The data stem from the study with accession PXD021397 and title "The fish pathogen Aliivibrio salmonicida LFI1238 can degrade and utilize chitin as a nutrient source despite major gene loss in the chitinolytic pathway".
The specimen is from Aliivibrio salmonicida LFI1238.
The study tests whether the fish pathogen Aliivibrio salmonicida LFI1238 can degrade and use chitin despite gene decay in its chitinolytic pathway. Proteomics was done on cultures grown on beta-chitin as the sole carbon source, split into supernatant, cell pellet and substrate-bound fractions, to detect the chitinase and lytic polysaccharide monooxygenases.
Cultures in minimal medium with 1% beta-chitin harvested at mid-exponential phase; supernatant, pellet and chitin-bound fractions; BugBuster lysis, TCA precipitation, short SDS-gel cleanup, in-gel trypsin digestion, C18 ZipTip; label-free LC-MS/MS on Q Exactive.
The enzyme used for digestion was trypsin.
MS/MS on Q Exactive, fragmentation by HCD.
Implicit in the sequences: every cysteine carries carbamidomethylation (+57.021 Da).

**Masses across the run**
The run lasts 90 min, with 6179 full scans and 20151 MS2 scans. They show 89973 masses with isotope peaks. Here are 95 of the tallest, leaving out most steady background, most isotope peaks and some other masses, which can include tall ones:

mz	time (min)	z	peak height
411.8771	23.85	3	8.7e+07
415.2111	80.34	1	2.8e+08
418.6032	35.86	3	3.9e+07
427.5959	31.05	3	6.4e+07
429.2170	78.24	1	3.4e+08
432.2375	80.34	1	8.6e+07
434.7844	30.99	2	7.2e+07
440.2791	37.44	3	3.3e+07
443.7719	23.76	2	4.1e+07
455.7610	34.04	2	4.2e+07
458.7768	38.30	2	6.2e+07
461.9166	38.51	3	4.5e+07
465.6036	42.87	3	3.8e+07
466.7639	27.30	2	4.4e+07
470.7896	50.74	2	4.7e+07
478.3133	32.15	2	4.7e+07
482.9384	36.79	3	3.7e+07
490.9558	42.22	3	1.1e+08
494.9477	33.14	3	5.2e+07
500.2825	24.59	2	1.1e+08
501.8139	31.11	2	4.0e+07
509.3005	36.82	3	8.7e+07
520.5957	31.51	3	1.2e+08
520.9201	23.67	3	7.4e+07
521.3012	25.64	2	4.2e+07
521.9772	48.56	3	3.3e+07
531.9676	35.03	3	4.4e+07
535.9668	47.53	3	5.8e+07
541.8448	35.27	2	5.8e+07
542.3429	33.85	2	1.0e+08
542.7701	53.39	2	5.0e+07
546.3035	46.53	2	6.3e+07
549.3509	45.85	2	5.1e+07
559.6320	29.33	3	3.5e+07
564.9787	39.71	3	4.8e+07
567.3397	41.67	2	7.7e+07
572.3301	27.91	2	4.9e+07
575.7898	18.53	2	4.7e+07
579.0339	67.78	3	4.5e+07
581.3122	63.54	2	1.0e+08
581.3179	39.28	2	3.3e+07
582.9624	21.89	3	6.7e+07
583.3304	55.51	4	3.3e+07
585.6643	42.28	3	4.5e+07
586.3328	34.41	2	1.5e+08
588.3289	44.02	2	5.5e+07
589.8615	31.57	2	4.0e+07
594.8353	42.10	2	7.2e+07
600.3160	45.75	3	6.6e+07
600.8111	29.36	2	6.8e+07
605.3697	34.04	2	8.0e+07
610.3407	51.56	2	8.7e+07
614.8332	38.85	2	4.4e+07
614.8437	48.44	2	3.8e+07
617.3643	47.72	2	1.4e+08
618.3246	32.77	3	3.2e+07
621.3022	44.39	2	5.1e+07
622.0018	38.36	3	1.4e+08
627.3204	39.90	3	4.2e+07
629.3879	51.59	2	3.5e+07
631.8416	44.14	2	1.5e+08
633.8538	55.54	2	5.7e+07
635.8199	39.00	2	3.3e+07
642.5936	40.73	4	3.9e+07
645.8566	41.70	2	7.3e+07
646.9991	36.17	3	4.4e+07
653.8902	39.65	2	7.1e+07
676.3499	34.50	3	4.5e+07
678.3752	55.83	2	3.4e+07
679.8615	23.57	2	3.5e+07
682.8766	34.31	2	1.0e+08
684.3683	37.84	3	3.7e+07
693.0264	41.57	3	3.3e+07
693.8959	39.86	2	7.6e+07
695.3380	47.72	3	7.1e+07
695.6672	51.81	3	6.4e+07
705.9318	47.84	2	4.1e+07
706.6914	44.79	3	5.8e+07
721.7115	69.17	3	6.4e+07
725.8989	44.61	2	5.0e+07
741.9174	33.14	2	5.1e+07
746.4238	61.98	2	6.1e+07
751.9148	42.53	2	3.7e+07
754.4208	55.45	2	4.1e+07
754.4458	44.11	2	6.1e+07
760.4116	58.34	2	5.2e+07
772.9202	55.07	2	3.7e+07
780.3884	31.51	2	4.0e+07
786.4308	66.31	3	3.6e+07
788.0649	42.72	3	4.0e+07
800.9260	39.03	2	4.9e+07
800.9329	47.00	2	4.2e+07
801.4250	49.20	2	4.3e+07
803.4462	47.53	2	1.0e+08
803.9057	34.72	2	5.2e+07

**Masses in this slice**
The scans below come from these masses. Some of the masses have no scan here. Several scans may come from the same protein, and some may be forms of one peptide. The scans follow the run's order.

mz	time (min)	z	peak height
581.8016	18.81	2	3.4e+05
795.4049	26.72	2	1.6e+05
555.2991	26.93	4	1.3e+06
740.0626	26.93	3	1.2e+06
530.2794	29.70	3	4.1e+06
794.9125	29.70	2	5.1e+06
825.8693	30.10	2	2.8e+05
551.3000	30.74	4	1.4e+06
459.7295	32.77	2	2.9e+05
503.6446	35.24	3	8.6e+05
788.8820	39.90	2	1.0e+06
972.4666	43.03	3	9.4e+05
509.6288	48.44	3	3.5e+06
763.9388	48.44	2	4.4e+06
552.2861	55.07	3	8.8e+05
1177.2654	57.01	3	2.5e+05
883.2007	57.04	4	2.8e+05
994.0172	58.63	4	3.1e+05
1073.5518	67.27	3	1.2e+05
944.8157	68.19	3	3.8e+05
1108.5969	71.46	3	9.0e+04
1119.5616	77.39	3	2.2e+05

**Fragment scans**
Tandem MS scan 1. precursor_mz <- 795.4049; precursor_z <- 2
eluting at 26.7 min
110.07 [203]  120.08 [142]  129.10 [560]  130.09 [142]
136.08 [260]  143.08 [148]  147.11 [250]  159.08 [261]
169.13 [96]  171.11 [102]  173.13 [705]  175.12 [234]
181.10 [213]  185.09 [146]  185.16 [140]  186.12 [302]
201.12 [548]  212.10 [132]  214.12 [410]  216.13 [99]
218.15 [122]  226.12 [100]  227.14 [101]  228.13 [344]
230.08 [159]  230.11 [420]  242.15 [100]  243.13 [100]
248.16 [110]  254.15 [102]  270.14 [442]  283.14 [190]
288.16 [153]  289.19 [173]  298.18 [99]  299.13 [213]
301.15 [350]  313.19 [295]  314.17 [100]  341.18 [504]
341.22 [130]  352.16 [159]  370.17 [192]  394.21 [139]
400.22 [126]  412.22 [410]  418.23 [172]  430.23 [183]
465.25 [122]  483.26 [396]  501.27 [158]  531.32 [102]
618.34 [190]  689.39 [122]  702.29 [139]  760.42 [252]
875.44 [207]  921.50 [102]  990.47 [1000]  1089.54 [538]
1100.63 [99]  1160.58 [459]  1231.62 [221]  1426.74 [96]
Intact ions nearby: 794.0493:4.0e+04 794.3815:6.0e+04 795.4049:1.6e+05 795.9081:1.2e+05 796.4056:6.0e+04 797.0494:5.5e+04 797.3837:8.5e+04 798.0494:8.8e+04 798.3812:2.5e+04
Putative IDs: {"SLSAAAVN[Deamidated]DAASLEAAK": "99%"}
Source protein: Malonyl CoA-acyl carrier protein transacylase (fabD, B6EIZ9)
Assigned peaks: 147.11 (y1), 218.15 (y2), 289.19 (y3), 418.23 (y4), 531.32 (y5), 618.34 (y6), 689.39 (y7), 760.42 (y8), 875.44 (y9), 990.47 (y10), 1089.54 (y11), 1160.58 (y12), 1231.62 (y13), 201.12 (b2), 288.16 (b3), 430.23 (b5), 501.27 (b6), 129.10 (y1-H2O), 130.09 (y1-NH3), 400.22 (y4-H2O), 270.14 (b3-H2O), 341.18 (b4-H2O), 412.22 (b5-H2O), 483.26 (b6-H2O), 173.13 (a2), 143.08 (int AA), 159.08 (int SA), 171.11 (int AV), 212.10 (int SAA-H2O), 214.12 (int AAA), 230.11 (int SAA), 242.15 (int AAV), 243.13 (int LE), 301.15 (int SAAA), 313.19 (int AAAV), 314.17 (int LEA)

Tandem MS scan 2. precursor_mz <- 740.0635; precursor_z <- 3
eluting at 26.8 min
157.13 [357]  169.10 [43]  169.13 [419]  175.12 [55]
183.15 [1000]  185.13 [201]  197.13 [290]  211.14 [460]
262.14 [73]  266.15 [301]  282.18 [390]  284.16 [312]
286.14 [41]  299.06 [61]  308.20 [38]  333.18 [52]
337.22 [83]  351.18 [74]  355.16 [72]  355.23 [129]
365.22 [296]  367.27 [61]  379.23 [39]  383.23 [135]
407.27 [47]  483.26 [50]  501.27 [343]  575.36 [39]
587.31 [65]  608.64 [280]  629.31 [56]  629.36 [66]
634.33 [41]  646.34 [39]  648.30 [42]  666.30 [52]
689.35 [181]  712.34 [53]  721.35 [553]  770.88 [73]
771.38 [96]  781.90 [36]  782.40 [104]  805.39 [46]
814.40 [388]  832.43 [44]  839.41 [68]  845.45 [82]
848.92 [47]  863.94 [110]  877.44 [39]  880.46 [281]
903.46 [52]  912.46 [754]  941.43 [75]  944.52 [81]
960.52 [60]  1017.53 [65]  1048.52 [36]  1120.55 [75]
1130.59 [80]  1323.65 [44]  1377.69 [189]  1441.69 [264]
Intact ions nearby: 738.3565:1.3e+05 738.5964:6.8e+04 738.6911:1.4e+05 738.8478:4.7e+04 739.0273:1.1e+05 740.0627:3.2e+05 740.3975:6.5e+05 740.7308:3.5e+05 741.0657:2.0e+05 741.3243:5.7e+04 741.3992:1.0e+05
Putative IDs: {"ALPLPVSVPSHCALM[Oxidation]KPAADK": "99%"}
Source protein: Malonyl CoA-acyl carrier protein transacylase (fabD, B6EIZ9)
Assigned peaks: 262.14 (y2), 333.18 (y3), 501.27 (y5), 629.36 (y6), 960.52 (y9), 1120.55 (y10), 629.31 (y11++), 1441.69 (y13), 721.35 (y13++), 770.88 (y14++), 814.40 (y15++), 863.94 (y16++), 912.46 (y17++), 646.34 (y18+++), 1017.53 (y19++), 185.13 (b2), 282.18 (b3), 483.26 (y5-H2O), 1377.69 (y13-CH4SO), 689.35 (y13-CH4SO++), 712.34 (y13-H2O++), 782.40 (y15-CH4SO++), 805.39 (y15-H2O++), 880.46 (y17-CH4SO++), 903.46 (y17-H2O++), 157.13 (a2), 169.10 (int PA), 169.13 (int PV-CO), 183.15 (int LP-CO), 197.13 (int PV), 211.14 (int LP), 266.15 (int PVS-H2O), 284.16 (int PVS), 308.20 (int PLP), 355.16 (int PAAD), 383.23 (int PVSV), 407.27 (int PLPV), 666.30 (int PSHCAL), 771.38 (y14++ isotope)

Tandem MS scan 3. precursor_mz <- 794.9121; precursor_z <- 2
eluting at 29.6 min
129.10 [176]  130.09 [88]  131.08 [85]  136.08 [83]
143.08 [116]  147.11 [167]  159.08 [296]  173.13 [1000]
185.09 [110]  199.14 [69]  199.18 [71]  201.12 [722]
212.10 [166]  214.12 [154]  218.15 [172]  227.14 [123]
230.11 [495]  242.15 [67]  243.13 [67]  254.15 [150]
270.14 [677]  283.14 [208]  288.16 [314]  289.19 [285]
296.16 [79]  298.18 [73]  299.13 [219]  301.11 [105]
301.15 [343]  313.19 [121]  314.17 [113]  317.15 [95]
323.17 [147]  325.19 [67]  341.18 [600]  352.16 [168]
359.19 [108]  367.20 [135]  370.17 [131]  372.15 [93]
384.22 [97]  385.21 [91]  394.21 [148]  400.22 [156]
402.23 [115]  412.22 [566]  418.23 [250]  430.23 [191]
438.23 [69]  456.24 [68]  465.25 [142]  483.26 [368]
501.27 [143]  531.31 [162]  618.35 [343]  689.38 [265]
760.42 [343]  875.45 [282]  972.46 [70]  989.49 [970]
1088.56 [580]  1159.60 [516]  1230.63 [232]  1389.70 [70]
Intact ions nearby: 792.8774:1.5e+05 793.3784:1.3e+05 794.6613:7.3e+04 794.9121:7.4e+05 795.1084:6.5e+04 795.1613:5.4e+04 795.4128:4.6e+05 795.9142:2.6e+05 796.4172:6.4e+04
Relative to scan 1, this peptide measures about 0.99 Da lighter. The peaks in common include scan 1's y2, y3, y4, y5, y6, y7, y8 and y9. Moved by the same mass: scan 1's y10 to 989.49, y11 to 1088.56, y12 to 1159.60, y13 to 1230.63.
Putative IDs: {"SLSAAAVNDAASLEAAK": "99%"}
Source protein: Malonyl CoA-acyl carrier protein transacylase (fabD, B6EIZ9)
Assigned peaks: 147.11 (y1), 218.15 (y2), 289.19 (y3), 418.23 (y4), 531.31 (y5), 618.35 (y6), 689.38 (y7), 760.42 (y8), 875.45 (y9), 989.49 (y10), 1088.56 (y11), 1159.60 (y12), 1230.63 (y13), 201.12 (b2), 288.16 (b3), 359.19 (b4), 430.23 (b5), 501.27 (b6), 129.10 (y1-H2O), 130.09 (y1-NH3), 400.22 (y4-H2O), 972.46 (y10-NH3), 270.14 (b3-H2O), 341.18 (b4-H2O), 412.22 (b5-H2O), 483.26 (b6-H2O), 173.13 (a2), 402.23 (a5), 131.08 (int SA-CO), 143.08 (int AA), 159.08 (int SA), 212.10 (int SAA-H2O), 214.12 (int VN), 230.11 (int SAA), 242.15 (int AAV), 243.13 (int LE), 296.16 (int LEA-H2O), 301.11 (int NDA), 301.15 (int SAAA), 313.19 (int AAAV), 314.17 (int LEA), 372.15 (int NDAA), 385.21 (int LEAA)

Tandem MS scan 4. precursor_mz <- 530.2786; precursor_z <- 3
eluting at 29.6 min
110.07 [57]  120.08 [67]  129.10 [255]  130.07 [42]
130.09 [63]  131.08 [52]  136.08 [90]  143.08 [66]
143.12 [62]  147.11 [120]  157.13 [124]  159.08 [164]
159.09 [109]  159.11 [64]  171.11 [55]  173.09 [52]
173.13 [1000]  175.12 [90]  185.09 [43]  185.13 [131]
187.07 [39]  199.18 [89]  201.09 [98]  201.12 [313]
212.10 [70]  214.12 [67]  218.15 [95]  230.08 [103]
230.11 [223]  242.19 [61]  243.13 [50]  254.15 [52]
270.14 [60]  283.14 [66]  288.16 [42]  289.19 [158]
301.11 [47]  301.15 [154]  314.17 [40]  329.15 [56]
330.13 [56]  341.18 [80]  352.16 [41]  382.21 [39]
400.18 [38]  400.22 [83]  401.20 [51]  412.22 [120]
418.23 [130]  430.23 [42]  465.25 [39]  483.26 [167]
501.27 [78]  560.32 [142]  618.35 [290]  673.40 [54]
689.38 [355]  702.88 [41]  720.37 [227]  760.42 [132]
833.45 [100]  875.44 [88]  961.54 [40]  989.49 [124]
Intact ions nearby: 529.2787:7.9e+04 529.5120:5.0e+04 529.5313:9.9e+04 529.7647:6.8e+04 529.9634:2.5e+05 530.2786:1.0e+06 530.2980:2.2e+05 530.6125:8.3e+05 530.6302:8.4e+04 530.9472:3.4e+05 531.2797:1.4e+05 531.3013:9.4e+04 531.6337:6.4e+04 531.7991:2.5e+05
Same neutral mass as scan 3, in a different charge state and at about the same time. The peaks in common include that scan's y2, y3, y4, y6, y7, y8, y9 and y10.
Putative IDs: {"SLSAAAVNDAASLEAAK": "99%"}
Source protein: Malonyl CoA-acyl carrier protein transacylase (fabD, B6EIZ9)
Assigned peaks: 147.11 (y1), 218.15 (y2), 289.19 (y3), 418.23 (y4), 618.35 (y6), 689.38 (y7), 760.42 (y8), 875.44 (y9), 989.49 (y10), 201.12 (b2), 288.16 (b3), 430.23 (b5), 501.27 (b6), 129.10 (y1-H2O), 130.09 (y1-NH3), 400.22 (y4-H2O), 401.20 (y4-NH3), 270.14 (b3-H2O), 341.18 (b4-H2O), 412.22 (b5-H2O), 483.26 (b6-H2O), 173.13 (a2), 131.08 (int SA-CO), 143.08 (int AA), 143.12 (int AV-CO), 159.08 (int SA), 171.11 (int AV), 173.09 (int EA-CO), 187.07 (int DA), 201.09 (int EA), 212.10 (int SAA-H2O), 214.12 (int VN), 230.08 (int ND), 230.11 (int SAA), 243.13 (int LE), 301.11 (int NDA), 301.15 (int SAAA), 314.17 (int LEA), 329.15 (int VND), 400.18 (int AVND)

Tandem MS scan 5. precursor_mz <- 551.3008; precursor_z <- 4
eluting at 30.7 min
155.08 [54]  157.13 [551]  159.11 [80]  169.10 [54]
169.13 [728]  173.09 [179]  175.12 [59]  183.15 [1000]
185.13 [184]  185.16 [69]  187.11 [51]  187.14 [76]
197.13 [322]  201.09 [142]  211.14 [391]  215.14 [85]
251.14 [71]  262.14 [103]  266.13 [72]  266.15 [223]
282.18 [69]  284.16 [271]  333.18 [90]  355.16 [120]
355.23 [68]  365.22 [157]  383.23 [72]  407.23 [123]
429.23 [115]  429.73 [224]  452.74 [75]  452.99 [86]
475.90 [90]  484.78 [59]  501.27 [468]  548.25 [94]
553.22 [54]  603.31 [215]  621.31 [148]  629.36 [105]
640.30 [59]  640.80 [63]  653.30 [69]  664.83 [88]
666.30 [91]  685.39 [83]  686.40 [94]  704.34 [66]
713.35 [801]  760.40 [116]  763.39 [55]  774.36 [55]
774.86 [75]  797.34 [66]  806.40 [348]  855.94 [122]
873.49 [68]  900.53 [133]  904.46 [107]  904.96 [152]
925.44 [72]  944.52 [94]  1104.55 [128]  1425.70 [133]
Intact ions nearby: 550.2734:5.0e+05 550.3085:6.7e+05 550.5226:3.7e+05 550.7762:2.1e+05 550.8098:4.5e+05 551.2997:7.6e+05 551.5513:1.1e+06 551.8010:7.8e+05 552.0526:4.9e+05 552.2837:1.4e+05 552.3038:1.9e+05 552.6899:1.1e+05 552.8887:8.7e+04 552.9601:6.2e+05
Relative to scan 2, this peptide measures about 15.99 Da lighter. The peaks in common include scan 2's b2, b3, y2, y3, y5 and y6. Moved by the same mass, divided by the ion's charge: that scan's y9 to 944.52, y10 to 1104.55, y11++ to 621.31, y13 to 1425.70, y13++ to 713.35.
Putative IDs: {"ALPLPVSVPSHCALMKPAADK": "99%"}
Source protein: Malonyl CoA-acyl carrier protein transacylase (fabD, B6EIZ9)
Assigned peaks: 262.14 (y2), 333.18 (y3), 501.27 (y5), 251.14 (y5++), 629.36 (y6), 760.40 (y7), 873.49 (y8), 944.52 (y9), 1104.55 (y10), 621.31 (y11++), 664.83 (y12++), 1425.70 (y13), 713.35 (y13++), 475.90 (y13+++), 806.40 (y15++), 855.94 (y16++), 904.46 (y17++), 603.31 (y17+++), 185.13 (b2), 282.18 (b3), 704.34 (y13-H2O++), 157.13 (a2), 159.11 (int VS-CO), 169.10 (int PA), 169.13 (int PV-CO), 183.15 (int LP-CO), 187.11 (int VS), 197.13 (int PV), 211.14 (int LP), 266.15 (int PVS-H2O), 284.16 (int PVS), 355.16 (int PAAD), 383.23 (int PVSV), 553.22 (int PSHCA), 666.30 (int PSHCAL), 904.96 (y17++ isotope)

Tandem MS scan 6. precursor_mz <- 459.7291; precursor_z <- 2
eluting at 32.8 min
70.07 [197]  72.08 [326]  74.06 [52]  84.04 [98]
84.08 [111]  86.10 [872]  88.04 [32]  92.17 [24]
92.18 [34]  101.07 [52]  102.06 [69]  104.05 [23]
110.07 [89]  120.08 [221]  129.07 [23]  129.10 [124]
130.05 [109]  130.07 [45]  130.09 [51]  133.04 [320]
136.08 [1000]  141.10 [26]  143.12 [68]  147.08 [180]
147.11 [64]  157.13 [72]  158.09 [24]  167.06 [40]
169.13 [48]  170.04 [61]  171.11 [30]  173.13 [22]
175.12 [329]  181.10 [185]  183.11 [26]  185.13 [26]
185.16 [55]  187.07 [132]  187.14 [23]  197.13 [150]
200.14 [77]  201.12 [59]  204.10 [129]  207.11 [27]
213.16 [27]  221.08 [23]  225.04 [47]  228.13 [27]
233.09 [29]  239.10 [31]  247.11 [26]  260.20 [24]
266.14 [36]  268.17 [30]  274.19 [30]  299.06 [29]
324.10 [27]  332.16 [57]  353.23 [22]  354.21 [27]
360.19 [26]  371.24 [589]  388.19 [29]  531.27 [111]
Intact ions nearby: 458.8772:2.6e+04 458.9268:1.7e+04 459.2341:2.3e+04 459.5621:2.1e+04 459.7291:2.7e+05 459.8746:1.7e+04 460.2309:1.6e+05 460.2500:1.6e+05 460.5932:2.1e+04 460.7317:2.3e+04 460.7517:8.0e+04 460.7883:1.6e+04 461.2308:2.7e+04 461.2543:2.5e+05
Putative IDs: {"[Gln->pyro-Glu]-QLYCPVR": "98%"}
Source protein: Malonyl CoA-acyl carrier protein transacylase (fabD, B6EIZ9)
Assigned peaks: 175.12 (y1), 274.19 (y2), 371.24 (y3), 531.27 (y4), 266.14 (y4++), 388.19 (b3), 158.09 (y1-NH3), 353.23 (y3-H2O), 354.21 (y3-NH3), 207.11 (b2-H2O), 84.04 (a1), 197.13 (a2), 360.19 (a3), 324.10 (int YC), 70.07 (Imm-P), 72.08 (Imm-V), 86.10 (Imm-L/I), 101.07 (Imm-Q), 133.04 (Imm-C(cam)), 136.08 (Imm-Y)

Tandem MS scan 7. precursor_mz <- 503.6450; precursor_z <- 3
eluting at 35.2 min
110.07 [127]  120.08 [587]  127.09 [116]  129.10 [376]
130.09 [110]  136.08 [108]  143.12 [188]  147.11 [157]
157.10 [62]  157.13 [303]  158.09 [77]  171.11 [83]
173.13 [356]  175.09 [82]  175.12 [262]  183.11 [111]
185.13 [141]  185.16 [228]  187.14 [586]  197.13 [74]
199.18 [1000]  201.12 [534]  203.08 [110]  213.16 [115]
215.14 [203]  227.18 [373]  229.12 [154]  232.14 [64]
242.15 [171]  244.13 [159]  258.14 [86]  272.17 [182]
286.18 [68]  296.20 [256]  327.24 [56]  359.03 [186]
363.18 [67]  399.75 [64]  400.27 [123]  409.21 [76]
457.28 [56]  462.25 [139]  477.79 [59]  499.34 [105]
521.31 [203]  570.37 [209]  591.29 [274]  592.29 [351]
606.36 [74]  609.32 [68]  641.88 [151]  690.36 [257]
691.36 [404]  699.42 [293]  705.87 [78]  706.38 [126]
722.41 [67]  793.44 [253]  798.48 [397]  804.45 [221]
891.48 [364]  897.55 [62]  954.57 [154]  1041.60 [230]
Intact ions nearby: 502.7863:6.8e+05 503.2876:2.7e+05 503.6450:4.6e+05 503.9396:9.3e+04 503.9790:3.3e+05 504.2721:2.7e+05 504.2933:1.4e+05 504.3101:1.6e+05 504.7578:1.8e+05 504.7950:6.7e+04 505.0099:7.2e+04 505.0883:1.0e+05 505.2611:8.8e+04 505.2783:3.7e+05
Putative IDs: {"ILAGISGVVEAVKPR": "99%"}
Source protein: Small ribosomal subunit biogenesis GTPase RsgA (rsgA, B6EMR4)
Assigned peaks: 175.12 (y1), 272.17 (y2), 400.27 (y3), 499.34 (y4), 570.37 (y5), 699.42 (y6), 798.48 (y7), 399.75 (y7++), 897.55 (y8), 954.57 (y9), 477.79 (y9++), 1041.60 (y10), 521.31 (y10++), 606.36 (y12++), 641.88 (y13++), 227.18 (b2), 158.09 (y1-NH3), 199.18 (a2), 242.15 (int LAG), 244.13 (int SGV), 258.14 (int GIS)
Another precursor seems to contribute: TLAITVFDK, 2+, precursor 504.29. Ions: 147.11 (y1), 215.14 (b2), 286.18 (b3), 409.21 (y3), 609.32 (y5), 722.41 (y6), 793.44 (y7)

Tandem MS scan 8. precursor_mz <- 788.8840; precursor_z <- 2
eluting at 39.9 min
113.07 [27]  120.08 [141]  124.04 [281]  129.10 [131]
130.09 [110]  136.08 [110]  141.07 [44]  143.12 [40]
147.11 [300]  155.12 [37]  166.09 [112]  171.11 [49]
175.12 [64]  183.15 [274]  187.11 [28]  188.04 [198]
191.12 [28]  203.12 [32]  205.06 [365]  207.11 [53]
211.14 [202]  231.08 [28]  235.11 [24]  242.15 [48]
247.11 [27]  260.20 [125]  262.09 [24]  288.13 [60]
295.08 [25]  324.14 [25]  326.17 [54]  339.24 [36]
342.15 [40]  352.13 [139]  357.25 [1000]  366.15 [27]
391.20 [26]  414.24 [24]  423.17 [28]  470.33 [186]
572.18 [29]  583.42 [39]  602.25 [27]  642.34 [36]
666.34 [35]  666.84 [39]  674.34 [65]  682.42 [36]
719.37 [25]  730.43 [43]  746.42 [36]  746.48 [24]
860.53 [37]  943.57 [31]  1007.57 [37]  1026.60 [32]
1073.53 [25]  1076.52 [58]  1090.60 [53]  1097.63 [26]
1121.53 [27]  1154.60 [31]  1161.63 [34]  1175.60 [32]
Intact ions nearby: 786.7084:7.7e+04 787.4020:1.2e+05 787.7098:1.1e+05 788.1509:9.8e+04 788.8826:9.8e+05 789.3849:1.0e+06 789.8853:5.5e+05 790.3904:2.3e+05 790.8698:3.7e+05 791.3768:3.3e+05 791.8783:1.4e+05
Putative IDs: unknown

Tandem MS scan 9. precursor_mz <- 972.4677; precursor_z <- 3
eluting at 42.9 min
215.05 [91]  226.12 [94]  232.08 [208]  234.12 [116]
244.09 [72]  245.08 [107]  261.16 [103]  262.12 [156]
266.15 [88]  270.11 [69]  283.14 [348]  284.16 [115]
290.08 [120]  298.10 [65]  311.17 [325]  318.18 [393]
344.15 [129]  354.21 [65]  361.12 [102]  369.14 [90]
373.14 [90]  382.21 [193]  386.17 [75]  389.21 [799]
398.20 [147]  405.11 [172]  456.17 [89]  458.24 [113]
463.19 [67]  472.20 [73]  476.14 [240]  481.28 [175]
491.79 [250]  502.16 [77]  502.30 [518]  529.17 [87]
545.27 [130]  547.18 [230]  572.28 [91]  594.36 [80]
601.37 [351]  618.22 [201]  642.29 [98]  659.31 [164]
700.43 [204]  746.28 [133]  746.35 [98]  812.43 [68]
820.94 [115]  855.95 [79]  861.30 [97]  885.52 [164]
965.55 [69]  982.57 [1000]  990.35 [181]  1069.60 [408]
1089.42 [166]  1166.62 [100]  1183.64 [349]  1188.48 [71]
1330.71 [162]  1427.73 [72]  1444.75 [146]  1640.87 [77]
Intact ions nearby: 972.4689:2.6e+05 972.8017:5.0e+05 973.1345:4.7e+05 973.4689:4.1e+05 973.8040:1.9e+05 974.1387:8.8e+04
Putative IDs: {"ACEDAAQDEVVSPVNFNSPGQVVIAGNK": "99%"}
Source protein: Malonyl CoA-acyl carrier protein transacylase (fabD, B6EIZ9)
Assigned peaks: 261.16 (y2), 318.18 (y3), 389.21 (y4), 502.30 (y5), 601.37 (y6), 700.43 (y7), 885.52 (y9), 982.57 (y10), 491.79 (y10++), 1069.60 (y11), 1183.64 (y12), 1330.71 (y13), 1444.75 (y14), 1640.87 (y16), 820.94 (y16++), 232.08 (b2), 361.12 (b3), 476.14 (b4), 547.18 (b5), 618.22 (b6), 746.28 (b7), 861.30 (b8), 990.35 (b9), 1089.42 (b10), 1188.48 (b11), 965.55 (y10-NH3), 1166.62 (y12-NH3), 1427.73 (y14-NH3), 812.43 (y16-NH3++), 855.95 (y17-NH3++), 529.17 (b5-H2O), 234.12 (int NF-CO), 244.09 (int QD), 245.08 (int ED), 262.12 (int NF), 266.15 (int VSP-H2O), 283.14 (int PGQ), 284.16 (int VSP), 290.08 (int CE), 311.17 (int PVN), 344.15 (int DEV), 373.14 (int QDE), 382.21 (int PGQV), 386.17 (int DAAQ), 398.20 (int SPVN), 405.11 (int CED), 458.24 (int PVNF), 463.19 (int NFNS), 472.20 (int QDEV), 481.28 (int PGQVV), 572.28 (int PVNFN), 594.36 (int PGQVVI), 659.31 (int PVNFNS)

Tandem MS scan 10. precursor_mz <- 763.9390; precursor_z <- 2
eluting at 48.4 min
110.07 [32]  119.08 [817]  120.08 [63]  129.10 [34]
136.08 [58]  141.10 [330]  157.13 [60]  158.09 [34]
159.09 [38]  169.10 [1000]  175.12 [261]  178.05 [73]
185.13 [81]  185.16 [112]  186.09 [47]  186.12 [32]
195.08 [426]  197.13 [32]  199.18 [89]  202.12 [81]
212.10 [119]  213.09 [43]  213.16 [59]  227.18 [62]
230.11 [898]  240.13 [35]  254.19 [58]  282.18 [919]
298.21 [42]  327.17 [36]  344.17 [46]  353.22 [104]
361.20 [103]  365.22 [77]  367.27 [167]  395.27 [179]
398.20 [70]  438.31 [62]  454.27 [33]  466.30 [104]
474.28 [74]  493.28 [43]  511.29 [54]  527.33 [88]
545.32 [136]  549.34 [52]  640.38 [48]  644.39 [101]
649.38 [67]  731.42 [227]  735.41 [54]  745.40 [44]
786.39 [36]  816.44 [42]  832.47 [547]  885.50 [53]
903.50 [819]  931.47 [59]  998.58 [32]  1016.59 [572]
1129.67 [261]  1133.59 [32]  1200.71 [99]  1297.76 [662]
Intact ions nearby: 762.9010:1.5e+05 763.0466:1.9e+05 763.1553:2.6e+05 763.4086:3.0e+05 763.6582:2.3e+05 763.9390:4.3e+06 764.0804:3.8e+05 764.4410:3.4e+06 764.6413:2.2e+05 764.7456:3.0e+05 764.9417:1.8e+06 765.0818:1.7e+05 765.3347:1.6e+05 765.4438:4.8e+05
Putative IDs: {"TQPALLATSVALWR": "99%"}
Source protein: Malonyl CoA-acyl carrier protein transacylase (fabD, B6EIZ9)
Assigned peaks: 175.12 (y1), 361.20 (y2), 474.28 (y3), 545.32 (y4), 644.39 (y5), 731.42 (y6), 832.47 (y7), 903.50 (y8), 1016.59 (y9), 1129.67 (y10), 1200.71 (y11), 1297.76 (y12), 649.38 (y12++), 230.11 (b2), 327.17 (b3), 398.20 (b4), 511.29 (b5), 158.09 (y1-NH3), 344.17 (y2-NH3), 885.50 (y8-H2O), 998.58 (y9-H2O), 640.38 (y12-H2O++), 212.10 (b2-H2O), 213.09 (b2-NH3), 493.28 (b5-H2O), 202.12 (a2), 141.10 (int PA-CO), 157.13 (int AL-CO), 169.10 (int PA), 185.13 (int AL), 199.18 (int LL-CO), 227.18 (int LL), 282.18 (int PAL), 298.21 (int ALL), 395.27 (int PALL), 466.30 (int PALLA), 159.09 (Imm-W)
Another precursor seems to contribute: GITNLHVPSDVIIDASMPAALR, 3+, precursor 764.08. Ions: 527.33 (y5), 735.41 (b7), 745.40 (y7), 816.44 (y8), 931.47 (y9), 1133.59 (b11)

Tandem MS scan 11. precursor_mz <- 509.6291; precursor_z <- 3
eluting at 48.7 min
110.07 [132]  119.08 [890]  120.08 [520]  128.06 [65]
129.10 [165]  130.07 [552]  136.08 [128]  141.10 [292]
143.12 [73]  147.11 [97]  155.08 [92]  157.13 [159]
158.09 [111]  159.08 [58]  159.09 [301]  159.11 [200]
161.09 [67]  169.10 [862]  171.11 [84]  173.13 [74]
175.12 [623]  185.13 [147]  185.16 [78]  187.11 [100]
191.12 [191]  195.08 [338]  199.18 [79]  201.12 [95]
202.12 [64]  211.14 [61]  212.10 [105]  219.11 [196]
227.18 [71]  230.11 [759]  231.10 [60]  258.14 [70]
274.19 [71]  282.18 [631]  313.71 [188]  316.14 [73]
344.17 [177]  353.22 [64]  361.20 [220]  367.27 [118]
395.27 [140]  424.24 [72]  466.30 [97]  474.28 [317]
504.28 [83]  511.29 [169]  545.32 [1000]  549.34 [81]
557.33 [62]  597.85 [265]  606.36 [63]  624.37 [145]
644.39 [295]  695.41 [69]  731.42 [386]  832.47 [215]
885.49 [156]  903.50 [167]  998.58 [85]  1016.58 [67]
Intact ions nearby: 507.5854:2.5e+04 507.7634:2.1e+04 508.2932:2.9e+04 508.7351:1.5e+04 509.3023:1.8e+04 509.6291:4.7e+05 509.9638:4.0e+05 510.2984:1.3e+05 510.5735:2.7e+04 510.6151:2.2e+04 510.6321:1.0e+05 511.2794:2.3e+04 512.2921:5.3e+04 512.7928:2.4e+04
Same neutral mass as scan 10, in a different charge state and at about the same time. Recurring here: scan 10's y2, y3, y4, y5, y6, y7, y8 and y9.
Putative IDs: {"TQPALLATSVALWR": "99%"}
Source protein: Malonyl CoA-acyl carrier protein transacylase (fabD, B6EIZ9)
Assigned peaks: 175.12 (y1), 361.20 (y2), 474.28 (y3), 545.32 (y4), 644.39 (y5), 731.42 (y6), 832.47 (y7), 903.50 (y8), 1016.58 (y9), 230.11 (b2), 511.29 (b5), 624.37 (b6), 695.41 (b7), 158.09 (y1-NH3), 344.17 (y2-NH3), 885.49 (y8-H2O), 998.58 (y9-H2O), 212.10 (b2-H2O), 606.36 (b6-H2O), 202.12 (a2), 141.10 (int PA-CO), 143.12 (int VA-CO), 157.13 (int AL-CO), 159.11 (int SV-CO), 169.10 (int PA), 171.11 (int VA), 185.13 (int AL), 187.11 (int SV), 199.18 (int LL-CO), 227.18 (int LL), 258.14 (int SVA), 282.18 (int PAL), 395.27 (int PALL), 466.30 (int PALLA), 159.09 (Imm-W)

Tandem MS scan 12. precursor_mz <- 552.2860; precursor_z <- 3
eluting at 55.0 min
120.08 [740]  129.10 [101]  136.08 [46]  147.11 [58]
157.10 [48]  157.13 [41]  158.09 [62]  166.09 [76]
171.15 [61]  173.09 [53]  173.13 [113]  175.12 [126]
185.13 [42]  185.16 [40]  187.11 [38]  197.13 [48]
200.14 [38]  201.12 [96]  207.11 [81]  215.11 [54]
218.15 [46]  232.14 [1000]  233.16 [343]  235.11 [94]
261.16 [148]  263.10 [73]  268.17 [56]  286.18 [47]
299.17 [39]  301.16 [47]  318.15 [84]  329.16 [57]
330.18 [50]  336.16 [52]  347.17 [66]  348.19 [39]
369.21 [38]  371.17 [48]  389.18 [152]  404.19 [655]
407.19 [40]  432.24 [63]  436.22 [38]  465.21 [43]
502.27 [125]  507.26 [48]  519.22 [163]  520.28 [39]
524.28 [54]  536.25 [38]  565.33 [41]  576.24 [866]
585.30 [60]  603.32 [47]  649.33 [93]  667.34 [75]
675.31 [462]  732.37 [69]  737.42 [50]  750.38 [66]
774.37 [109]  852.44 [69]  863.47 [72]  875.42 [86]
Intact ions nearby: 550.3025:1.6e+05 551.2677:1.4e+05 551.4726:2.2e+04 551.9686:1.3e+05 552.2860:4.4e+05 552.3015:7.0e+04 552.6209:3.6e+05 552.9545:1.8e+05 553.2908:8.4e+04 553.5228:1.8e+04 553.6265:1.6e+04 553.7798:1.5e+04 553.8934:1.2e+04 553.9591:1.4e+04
Putative IDs: unidentified

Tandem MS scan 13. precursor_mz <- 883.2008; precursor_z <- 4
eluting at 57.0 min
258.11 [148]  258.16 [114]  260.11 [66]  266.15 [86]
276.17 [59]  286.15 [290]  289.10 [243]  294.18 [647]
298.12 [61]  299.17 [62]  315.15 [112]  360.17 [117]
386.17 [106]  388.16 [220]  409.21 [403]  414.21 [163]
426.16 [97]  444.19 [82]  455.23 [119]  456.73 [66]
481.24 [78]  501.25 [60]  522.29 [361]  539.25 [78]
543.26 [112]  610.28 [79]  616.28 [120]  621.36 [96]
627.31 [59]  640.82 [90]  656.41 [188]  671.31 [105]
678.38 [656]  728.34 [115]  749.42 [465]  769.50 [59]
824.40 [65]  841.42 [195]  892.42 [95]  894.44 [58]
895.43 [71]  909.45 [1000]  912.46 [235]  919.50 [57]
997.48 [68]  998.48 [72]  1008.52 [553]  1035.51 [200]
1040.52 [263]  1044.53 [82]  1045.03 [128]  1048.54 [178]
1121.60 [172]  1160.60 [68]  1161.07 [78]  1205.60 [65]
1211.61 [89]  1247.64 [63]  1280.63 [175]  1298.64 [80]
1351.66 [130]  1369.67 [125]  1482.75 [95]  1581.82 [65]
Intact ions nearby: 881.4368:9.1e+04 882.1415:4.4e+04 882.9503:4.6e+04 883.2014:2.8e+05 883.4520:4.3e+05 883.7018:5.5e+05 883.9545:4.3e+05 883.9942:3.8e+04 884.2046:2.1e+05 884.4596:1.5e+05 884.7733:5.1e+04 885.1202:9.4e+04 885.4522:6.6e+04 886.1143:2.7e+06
Putative IDs: {"VWQEQGLAQPSVLAGHSLGEYSALVCAGVIDFK": "99%"}
Source protein: Malonyl CoA-acyl carrier protein transacylase (fabD, B6EIZ9)
Assigned peaks: 294.18 (y2), 409.21 (y3), 522.29 (y4), 621.36 (y5), 678.38 (y6), 749.42 (y7), 909.45 (y8), 455.23 (y8++), 1008.52 (y9), 1121.60 (y10), 286.15 (b2), 414.21 (b3), 543.26 (b4), 671.31 (b5), 728.34 (b6), 841.42 (b7), 912.46 (b8), 1040.52 (b9), 1044.53 (b20++), 276.17 (y2-H2O), 892.42 (y8-NH3), 824.40 (b7-NH3), 894.44 (b8-H2O), 895.43 (b8-NH3), 1161.07 (b22-NH3++), 258.16 (a2), 258.11 (int QE), 260.11 (int VC), 289.10 (int CAG), 299.17 (int QGL), 315.15 (int WQ), 386.17 (int QEQ), 388.16 (int VCAG), 444.19 (int WQE), 1045.03 (b20++ isotope)

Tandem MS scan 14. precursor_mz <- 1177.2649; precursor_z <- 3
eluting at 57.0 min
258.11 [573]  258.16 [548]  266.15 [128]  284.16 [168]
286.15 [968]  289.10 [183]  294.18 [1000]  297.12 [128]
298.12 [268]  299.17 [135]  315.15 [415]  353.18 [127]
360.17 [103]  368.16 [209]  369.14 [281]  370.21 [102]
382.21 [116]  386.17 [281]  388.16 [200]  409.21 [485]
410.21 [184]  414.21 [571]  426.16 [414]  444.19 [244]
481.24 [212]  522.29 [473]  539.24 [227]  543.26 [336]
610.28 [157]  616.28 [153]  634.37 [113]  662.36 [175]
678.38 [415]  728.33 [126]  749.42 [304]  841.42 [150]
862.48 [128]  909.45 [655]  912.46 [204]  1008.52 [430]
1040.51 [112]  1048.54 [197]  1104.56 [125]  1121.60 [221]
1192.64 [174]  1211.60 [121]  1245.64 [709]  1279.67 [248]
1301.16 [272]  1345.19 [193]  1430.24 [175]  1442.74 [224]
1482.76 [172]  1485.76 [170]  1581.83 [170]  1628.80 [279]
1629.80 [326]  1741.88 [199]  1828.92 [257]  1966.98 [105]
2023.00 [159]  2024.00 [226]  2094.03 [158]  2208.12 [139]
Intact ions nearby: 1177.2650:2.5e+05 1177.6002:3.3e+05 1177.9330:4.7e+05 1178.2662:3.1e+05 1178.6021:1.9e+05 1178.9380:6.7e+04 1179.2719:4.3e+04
Same neutral mass as scan 13, at another charge and at about the same time. Recurring here: that scan's y2, y3, y4, y6, y7, y8, y9 and y10.
Putative IDs: {"VWQEQGLAQPSVLAGHSLGEYSALVCAGVIDFK": "99%"}
Source protein: Malonyl CoA-acyl carrier protein transacylase (fabD, B6EIZ9)
Assigned peaks: 294.18 (y2), 409.21 (y3), 522.29 (y4), 678.38 (y6), 749.42 (y7), 909.45 (y8), 1008.52 (y9), 1121.60 (y10), 1192.64 (y11), 1279.67 (y12), 1442.74 (y13), 1628.80 (y15), 1741.88 (y16), 1828.92 (y17), 2023.00 (y19), 2094.03 (y20), 1245.64 (y24++), 1345.19 (y26++), 1430.24 (y28++), 286.15 (b2), 414.21 (b3), 543.26 (b4), 728.33 (b6), 841.42 (b7), 912.46 (b8), 1040.51 (b9), 1301.16 (y25-NH3++), 1485.76 (y29-NH3++), 258.16 (a2), 258.11 (int QE), 266.15 (int PSV-H2O), 284.16 (int PSV), 289.10 (int CAG), 299.17 (int QGL), 315.15 (int WQ), 368.16 (int QEQ-H2O), 370.21 (int QGLA), 386.17 (int QEQ), 388.16 (int VCAG), 444.19 (int WQE), 1629.80 (y15 isotope), 2024.00 (y19 isotope)

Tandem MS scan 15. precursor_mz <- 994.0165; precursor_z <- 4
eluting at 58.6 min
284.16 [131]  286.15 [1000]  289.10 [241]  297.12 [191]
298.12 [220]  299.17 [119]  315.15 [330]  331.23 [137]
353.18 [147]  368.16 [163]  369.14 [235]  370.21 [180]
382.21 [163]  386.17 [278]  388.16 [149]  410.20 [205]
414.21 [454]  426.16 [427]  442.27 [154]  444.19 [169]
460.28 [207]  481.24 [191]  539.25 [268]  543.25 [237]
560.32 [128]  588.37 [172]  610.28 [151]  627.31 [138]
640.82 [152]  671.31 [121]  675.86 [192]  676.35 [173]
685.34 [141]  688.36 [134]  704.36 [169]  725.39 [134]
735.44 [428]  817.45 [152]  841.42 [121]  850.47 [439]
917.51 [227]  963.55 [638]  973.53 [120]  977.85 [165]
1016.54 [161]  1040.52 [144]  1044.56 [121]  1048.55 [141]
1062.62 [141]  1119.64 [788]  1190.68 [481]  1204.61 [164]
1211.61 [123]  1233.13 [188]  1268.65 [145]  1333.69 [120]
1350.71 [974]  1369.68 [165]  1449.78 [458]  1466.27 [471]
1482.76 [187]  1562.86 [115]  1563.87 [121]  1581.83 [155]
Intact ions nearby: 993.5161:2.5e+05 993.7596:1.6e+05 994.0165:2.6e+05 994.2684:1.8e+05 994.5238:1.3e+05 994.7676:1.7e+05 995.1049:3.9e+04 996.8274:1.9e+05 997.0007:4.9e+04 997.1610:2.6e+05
Putative IDs: {"VWQEQGLAQPSVLAGHSLGEYSALVCAGVIDFKEAIK picked at isotope +2": "99%"}
Source protein: Malonyl CoA-acyl carrier protein transacylase (fabD, B6EIZ9)
Assigned peaks: 331.23 (y3), 460.28 (y4), 588.37 (y5), 735.44 (y6), 850.47 (y7), 284.16 (y7+++), 963.55 (y8), 1062.62 (y9), 1119.64 (y10), 560.32 (y10++), 1190.68 (y11), 1350.71 (y12), 675.86 (y12++), 1449.78 (y13), 725.39 (y13++), 1562.86 (y14), 817.45 (y15++), 1466.27 (y28++), 977.85 (y28+++), 286.15 (b2), 414.21 (b3), 543.25 (b4), 671.31 (b5), 841.42 (b7), 1040.52 (b9), 442.27 (y4-H2O), 1333.69 (y12-NH3), 289.10 (int CAG), 299.17 (int QGL), 315.15 (int WQ), 368.16 (int QEQ-H2O), 370.21 (int QGLA), 386.17 (int QEQ), 388.16 (int VCAG), 444.19 (int WQE), 1563.87 (y14 isotope)

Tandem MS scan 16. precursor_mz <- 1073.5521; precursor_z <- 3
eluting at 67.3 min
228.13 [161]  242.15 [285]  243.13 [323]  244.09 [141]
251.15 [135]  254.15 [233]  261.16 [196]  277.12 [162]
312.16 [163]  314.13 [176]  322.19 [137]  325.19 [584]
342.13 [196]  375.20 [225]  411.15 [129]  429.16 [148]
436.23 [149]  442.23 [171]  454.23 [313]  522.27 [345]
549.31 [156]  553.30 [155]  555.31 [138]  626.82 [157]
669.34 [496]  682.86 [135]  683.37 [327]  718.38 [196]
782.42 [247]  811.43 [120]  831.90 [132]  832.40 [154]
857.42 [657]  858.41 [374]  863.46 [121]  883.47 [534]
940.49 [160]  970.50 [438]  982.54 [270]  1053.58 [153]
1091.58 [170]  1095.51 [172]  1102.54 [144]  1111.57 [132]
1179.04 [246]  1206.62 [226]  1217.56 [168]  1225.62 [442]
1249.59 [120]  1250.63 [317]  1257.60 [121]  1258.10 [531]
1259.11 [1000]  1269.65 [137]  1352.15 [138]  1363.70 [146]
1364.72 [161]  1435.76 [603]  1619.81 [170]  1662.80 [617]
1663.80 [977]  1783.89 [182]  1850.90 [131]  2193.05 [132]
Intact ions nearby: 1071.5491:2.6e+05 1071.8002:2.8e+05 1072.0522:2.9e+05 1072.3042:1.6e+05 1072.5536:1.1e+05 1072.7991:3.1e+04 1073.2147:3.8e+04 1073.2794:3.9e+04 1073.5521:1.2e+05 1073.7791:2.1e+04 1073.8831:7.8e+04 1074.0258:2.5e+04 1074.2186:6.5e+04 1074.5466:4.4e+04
Putative IDs: {"SDGQSNLLNALHIAANYPINEVTLFFNNK picked at isotope +1": "99%"}
Source protein: L-asparaginase 1 (ansA, B6EIH5)
Assigned peaks: 261.16 (y2), 375.20 (y3), 522.27 (y4), 669.34 (y5), 782.42 (y6), 883.47 (y7), 442.23 (y7++), 982.54 (y8), 1111.57 (y9), 1225.62 (y10), 1435.76 (y12), 718.38 (y12++), 1783.89 (y15), 1250.63 (b12), 1363.70 (b13), 1619.81 (b16), 322.19 (int ALH), 325.19 (int PIN), 436.23 (int NALH), 454.23 (int PINE), 553.30 (int PINEV)

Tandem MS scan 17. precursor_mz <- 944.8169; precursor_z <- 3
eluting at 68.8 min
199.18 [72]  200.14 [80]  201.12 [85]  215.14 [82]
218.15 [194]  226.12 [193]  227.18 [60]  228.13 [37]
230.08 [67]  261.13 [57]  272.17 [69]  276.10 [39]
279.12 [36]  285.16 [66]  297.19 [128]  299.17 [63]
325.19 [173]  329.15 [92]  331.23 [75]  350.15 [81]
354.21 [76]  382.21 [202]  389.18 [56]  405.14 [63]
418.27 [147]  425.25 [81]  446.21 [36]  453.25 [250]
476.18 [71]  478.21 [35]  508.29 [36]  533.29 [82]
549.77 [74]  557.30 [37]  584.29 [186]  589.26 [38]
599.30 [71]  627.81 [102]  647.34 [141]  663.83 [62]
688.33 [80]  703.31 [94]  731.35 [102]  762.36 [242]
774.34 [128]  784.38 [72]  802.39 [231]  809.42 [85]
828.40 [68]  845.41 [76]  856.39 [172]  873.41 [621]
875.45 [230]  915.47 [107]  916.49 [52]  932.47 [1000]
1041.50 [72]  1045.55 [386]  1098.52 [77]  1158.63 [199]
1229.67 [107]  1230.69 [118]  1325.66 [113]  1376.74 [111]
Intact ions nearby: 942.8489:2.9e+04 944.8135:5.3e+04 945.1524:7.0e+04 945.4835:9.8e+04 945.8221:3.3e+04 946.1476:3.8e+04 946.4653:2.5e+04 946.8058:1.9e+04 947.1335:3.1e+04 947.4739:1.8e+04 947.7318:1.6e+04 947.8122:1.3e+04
Putative IDs: {"GQLM[Oxidation]QEAVPAGVGAMFAIIGLDNDSIAK": "99%"}
Source protein: Malonyl CoA-acyl carrier protein transacylase (fabD, B6EIZ9)
Assigned peaks: 218.15 (y2), 331.23 (y3), 418.27 (y4), 533.29 (y5), 647.34 (y6), 762.36 (y7), 875.45 (y8), 932.47 (y9), 1045.55 (y10), 1158.63 (y11), 1229.67 (y12), 1376.74 (y13), 299.17 (b3), 446.21 (b4), 703.31 (b6), 774.34 (b7), 873.41 (b8), 1041.50 (b10), 1098.52 (b11), 1325.66 (b14), 200.14 (y2-H2O), 201.12 (y2-NH3), 809.42 (y16-H2O++), 382.21 (b4-CH4SO), 856.39 (b8-NH3), 845.41 (a8), 199.18 (int II-CO), 226.12 (int PAG), 227.18 (int II), 228.13 (int AGV), 230.08 (int DN), 261.13 (int LM[Oxidation]), 276.10 (int M[Oxidation]Q), 279.12 (int MF), 285.16 (int AGVG), 325.19 (int VPAG), 329.15 (int QEA), 350.15 (int AMF), 389.18 (int QLM[Oxidation]), 405.14 (int M[Oxidation]QE), 453.25 (int PAGVGA), 476.18 (int M[Oxidation]QEA), 1230.69 (y12 isotope)

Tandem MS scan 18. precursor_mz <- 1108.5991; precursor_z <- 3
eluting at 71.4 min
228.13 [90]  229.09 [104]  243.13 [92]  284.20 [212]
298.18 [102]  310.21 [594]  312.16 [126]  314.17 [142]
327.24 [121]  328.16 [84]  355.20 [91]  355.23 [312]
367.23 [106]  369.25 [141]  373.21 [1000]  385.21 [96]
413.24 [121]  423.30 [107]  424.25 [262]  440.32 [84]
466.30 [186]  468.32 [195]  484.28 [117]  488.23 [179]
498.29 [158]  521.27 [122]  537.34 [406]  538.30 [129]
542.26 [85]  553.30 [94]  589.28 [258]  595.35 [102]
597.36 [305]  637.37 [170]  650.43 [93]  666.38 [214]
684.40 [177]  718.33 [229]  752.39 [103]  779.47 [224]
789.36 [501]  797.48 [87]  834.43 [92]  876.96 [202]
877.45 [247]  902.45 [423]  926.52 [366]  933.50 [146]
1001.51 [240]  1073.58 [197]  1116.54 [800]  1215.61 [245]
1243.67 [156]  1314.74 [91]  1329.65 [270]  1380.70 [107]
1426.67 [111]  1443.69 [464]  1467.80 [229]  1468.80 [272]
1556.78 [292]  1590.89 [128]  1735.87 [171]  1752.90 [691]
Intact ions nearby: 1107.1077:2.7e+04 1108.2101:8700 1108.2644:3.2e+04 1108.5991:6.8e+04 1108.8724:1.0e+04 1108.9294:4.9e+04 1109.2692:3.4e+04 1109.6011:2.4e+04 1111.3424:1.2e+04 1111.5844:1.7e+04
Putative IDs: {"LAVALESIEFSTPVLPVINNVDVIAETDPEK picked at isotope +1": "99%"}
Source protein: Malonyl CoA-acyl carrier protein transacylase (fabD, B6EIZ9)
Assigned peaks: 373.21 (y3), 488.23 (y4), 589.28 (y5), 718.33 (y6), 789.36 (y7), 902.45 (y8), 1001.51 (y9), 1116.54 (y10), 1215.61 (y11), 1329.65 (y12), 1443.69 (y13), 1556.78 (y14), 1752.90 (y16), 876.96 (y16++), 933.50 (y17++), 284.20 (b3), 355.23 (b4), 468.32 (b5), 597.36 (b6), 684.40 (b7), 797.48 (b8), 926.52 (b9), 1073.58 (b10), 355.20 (y3-H2O), 1426.67 (y13-NH3), 1735.87 (y16-NH3), 666.38 (b7-H2O), 779.47 (b8-H2O), 327.24 (a4), 440.32 (a5), 228.13 (int IN), 229.09 (int NN), 243.13 (int LE), 298.18 (int TPV), 310.21 (int PVL), 314.17 (int ALE), 328.16 (int NNV), 385.21 (int STPV), 413.24 (int VALE), 423.30 (int LPVI), 424.25 (int PVIN), 538.30 (int PVINN), 637.37 (int PVINNV), 877.45 (y16++ isotope)

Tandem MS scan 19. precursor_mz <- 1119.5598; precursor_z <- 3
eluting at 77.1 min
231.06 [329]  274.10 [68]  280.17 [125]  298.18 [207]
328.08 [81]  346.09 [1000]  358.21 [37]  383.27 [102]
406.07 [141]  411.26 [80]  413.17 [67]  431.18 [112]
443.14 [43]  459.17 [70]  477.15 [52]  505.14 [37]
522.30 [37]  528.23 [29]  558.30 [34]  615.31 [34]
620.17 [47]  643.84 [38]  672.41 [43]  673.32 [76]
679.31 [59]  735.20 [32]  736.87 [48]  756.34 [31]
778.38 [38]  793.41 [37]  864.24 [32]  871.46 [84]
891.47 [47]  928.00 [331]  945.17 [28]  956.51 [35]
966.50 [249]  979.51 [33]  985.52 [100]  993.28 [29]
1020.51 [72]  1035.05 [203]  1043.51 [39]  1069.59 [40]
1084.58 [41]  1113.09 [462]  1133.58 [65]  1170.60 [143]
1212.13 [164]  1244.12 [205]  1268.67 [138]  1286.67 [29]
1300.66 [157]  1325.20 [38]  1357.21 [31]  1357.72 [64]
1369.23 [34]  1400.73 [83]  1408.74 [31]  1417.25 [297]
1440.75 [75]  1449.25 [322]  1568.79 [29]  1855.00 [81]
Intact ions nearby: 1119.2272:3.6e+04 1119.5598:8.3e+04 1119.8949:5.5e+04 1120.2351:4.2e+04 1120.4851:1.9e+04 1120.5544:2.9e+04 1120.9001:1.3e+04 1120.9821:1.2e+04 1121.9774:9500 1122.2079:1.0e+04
Putative IDs: no confident match
A peptide near this m/z would explain some peaks: DDDIPSLIM[Oxidation]DGVVDLGVIGENELEEVRLER, 3+, precursor 1119.23. Ions: 231.06 (b2), 346.09 (b3), 459.17 (b4), 672.41 (y5), 756.34 (b7), 1286.67 (y10), 1855.00 (y16)

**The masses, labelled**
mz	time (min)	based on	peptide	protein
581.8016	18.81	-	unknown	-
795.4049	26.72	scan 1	SLSAAAVN[Deamidated]DAASLEAAK	fabD
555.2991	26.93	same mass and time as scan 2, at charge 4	ALPLPVSVPSHCALM[Oxidation]KPAADK	fabD
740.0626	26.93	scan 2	ALPLPVSVPSHCALM[Oxidation]KPAADK	fabD
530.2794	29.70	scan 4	SLSAAAVNDAASLEAAK	fabD
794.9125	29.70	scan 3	SLSAAAVNDAASLEAAK	fabD
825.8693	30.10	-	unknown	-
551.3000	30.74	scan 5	ALPLPVSVPSHCALMKPAADK	fabD
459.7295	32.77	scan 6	[Gln->pyro-Glu]-QLYCPVR	fabD
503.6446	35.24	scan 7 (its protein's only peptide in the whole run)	ILAGISGVVEAVKPR	rsgA (rests on one peptide)
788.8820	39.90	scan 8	unknown	-
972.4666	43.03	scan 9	ACEDAAQDEVVSPVNFNSPGQVVIAGNK	fabD
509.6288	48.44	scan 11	TQPALLATSVALWR	fabD
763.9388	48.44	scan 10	TQPALLATSVALWR	fabD
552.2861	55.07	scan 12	unknown	-
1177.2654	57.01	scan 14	VWQEQGLAQPSVLAGHSLGEYSALVCAGVIDFK	fabD
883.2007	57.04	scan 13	VWQEQGLAQPSVLAGHSLGEYSALVCAGVIDFK	fabD
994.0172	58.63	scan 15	VWQEQGLAQPSVLAGHSLGEYSALVCAGVIDFKEAIK picked at isotope +2	fabD
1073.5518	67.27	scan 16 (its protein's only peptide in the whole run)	SDGQSNLLNALHIAANYPINEVTLFFNNK picked at isotope +1	ansA (rests on one peptide)
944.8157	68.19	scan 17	GQLM[Oxidation]QEAVPAGVGAMFAIIGLDNDSIAK	fabD
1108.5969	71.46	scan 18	LAVALESIEFSTPVLPVINNVDVIAETDPEK picked at isotope +1	fabD
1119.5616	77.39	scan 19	unknown	-

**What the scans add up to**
- Scans 1, 2, 3, 4, 5, 6, 9, 10, 11, 13, 14, 15, 17 and 18: 9 peptides of Malonyl CoA-acyl carrier protein transacylase (fabD, B6EIZ9). These scans cover residues 62-112, 118-173, 191-242, 250-256 and 291-307 of its 307 residues.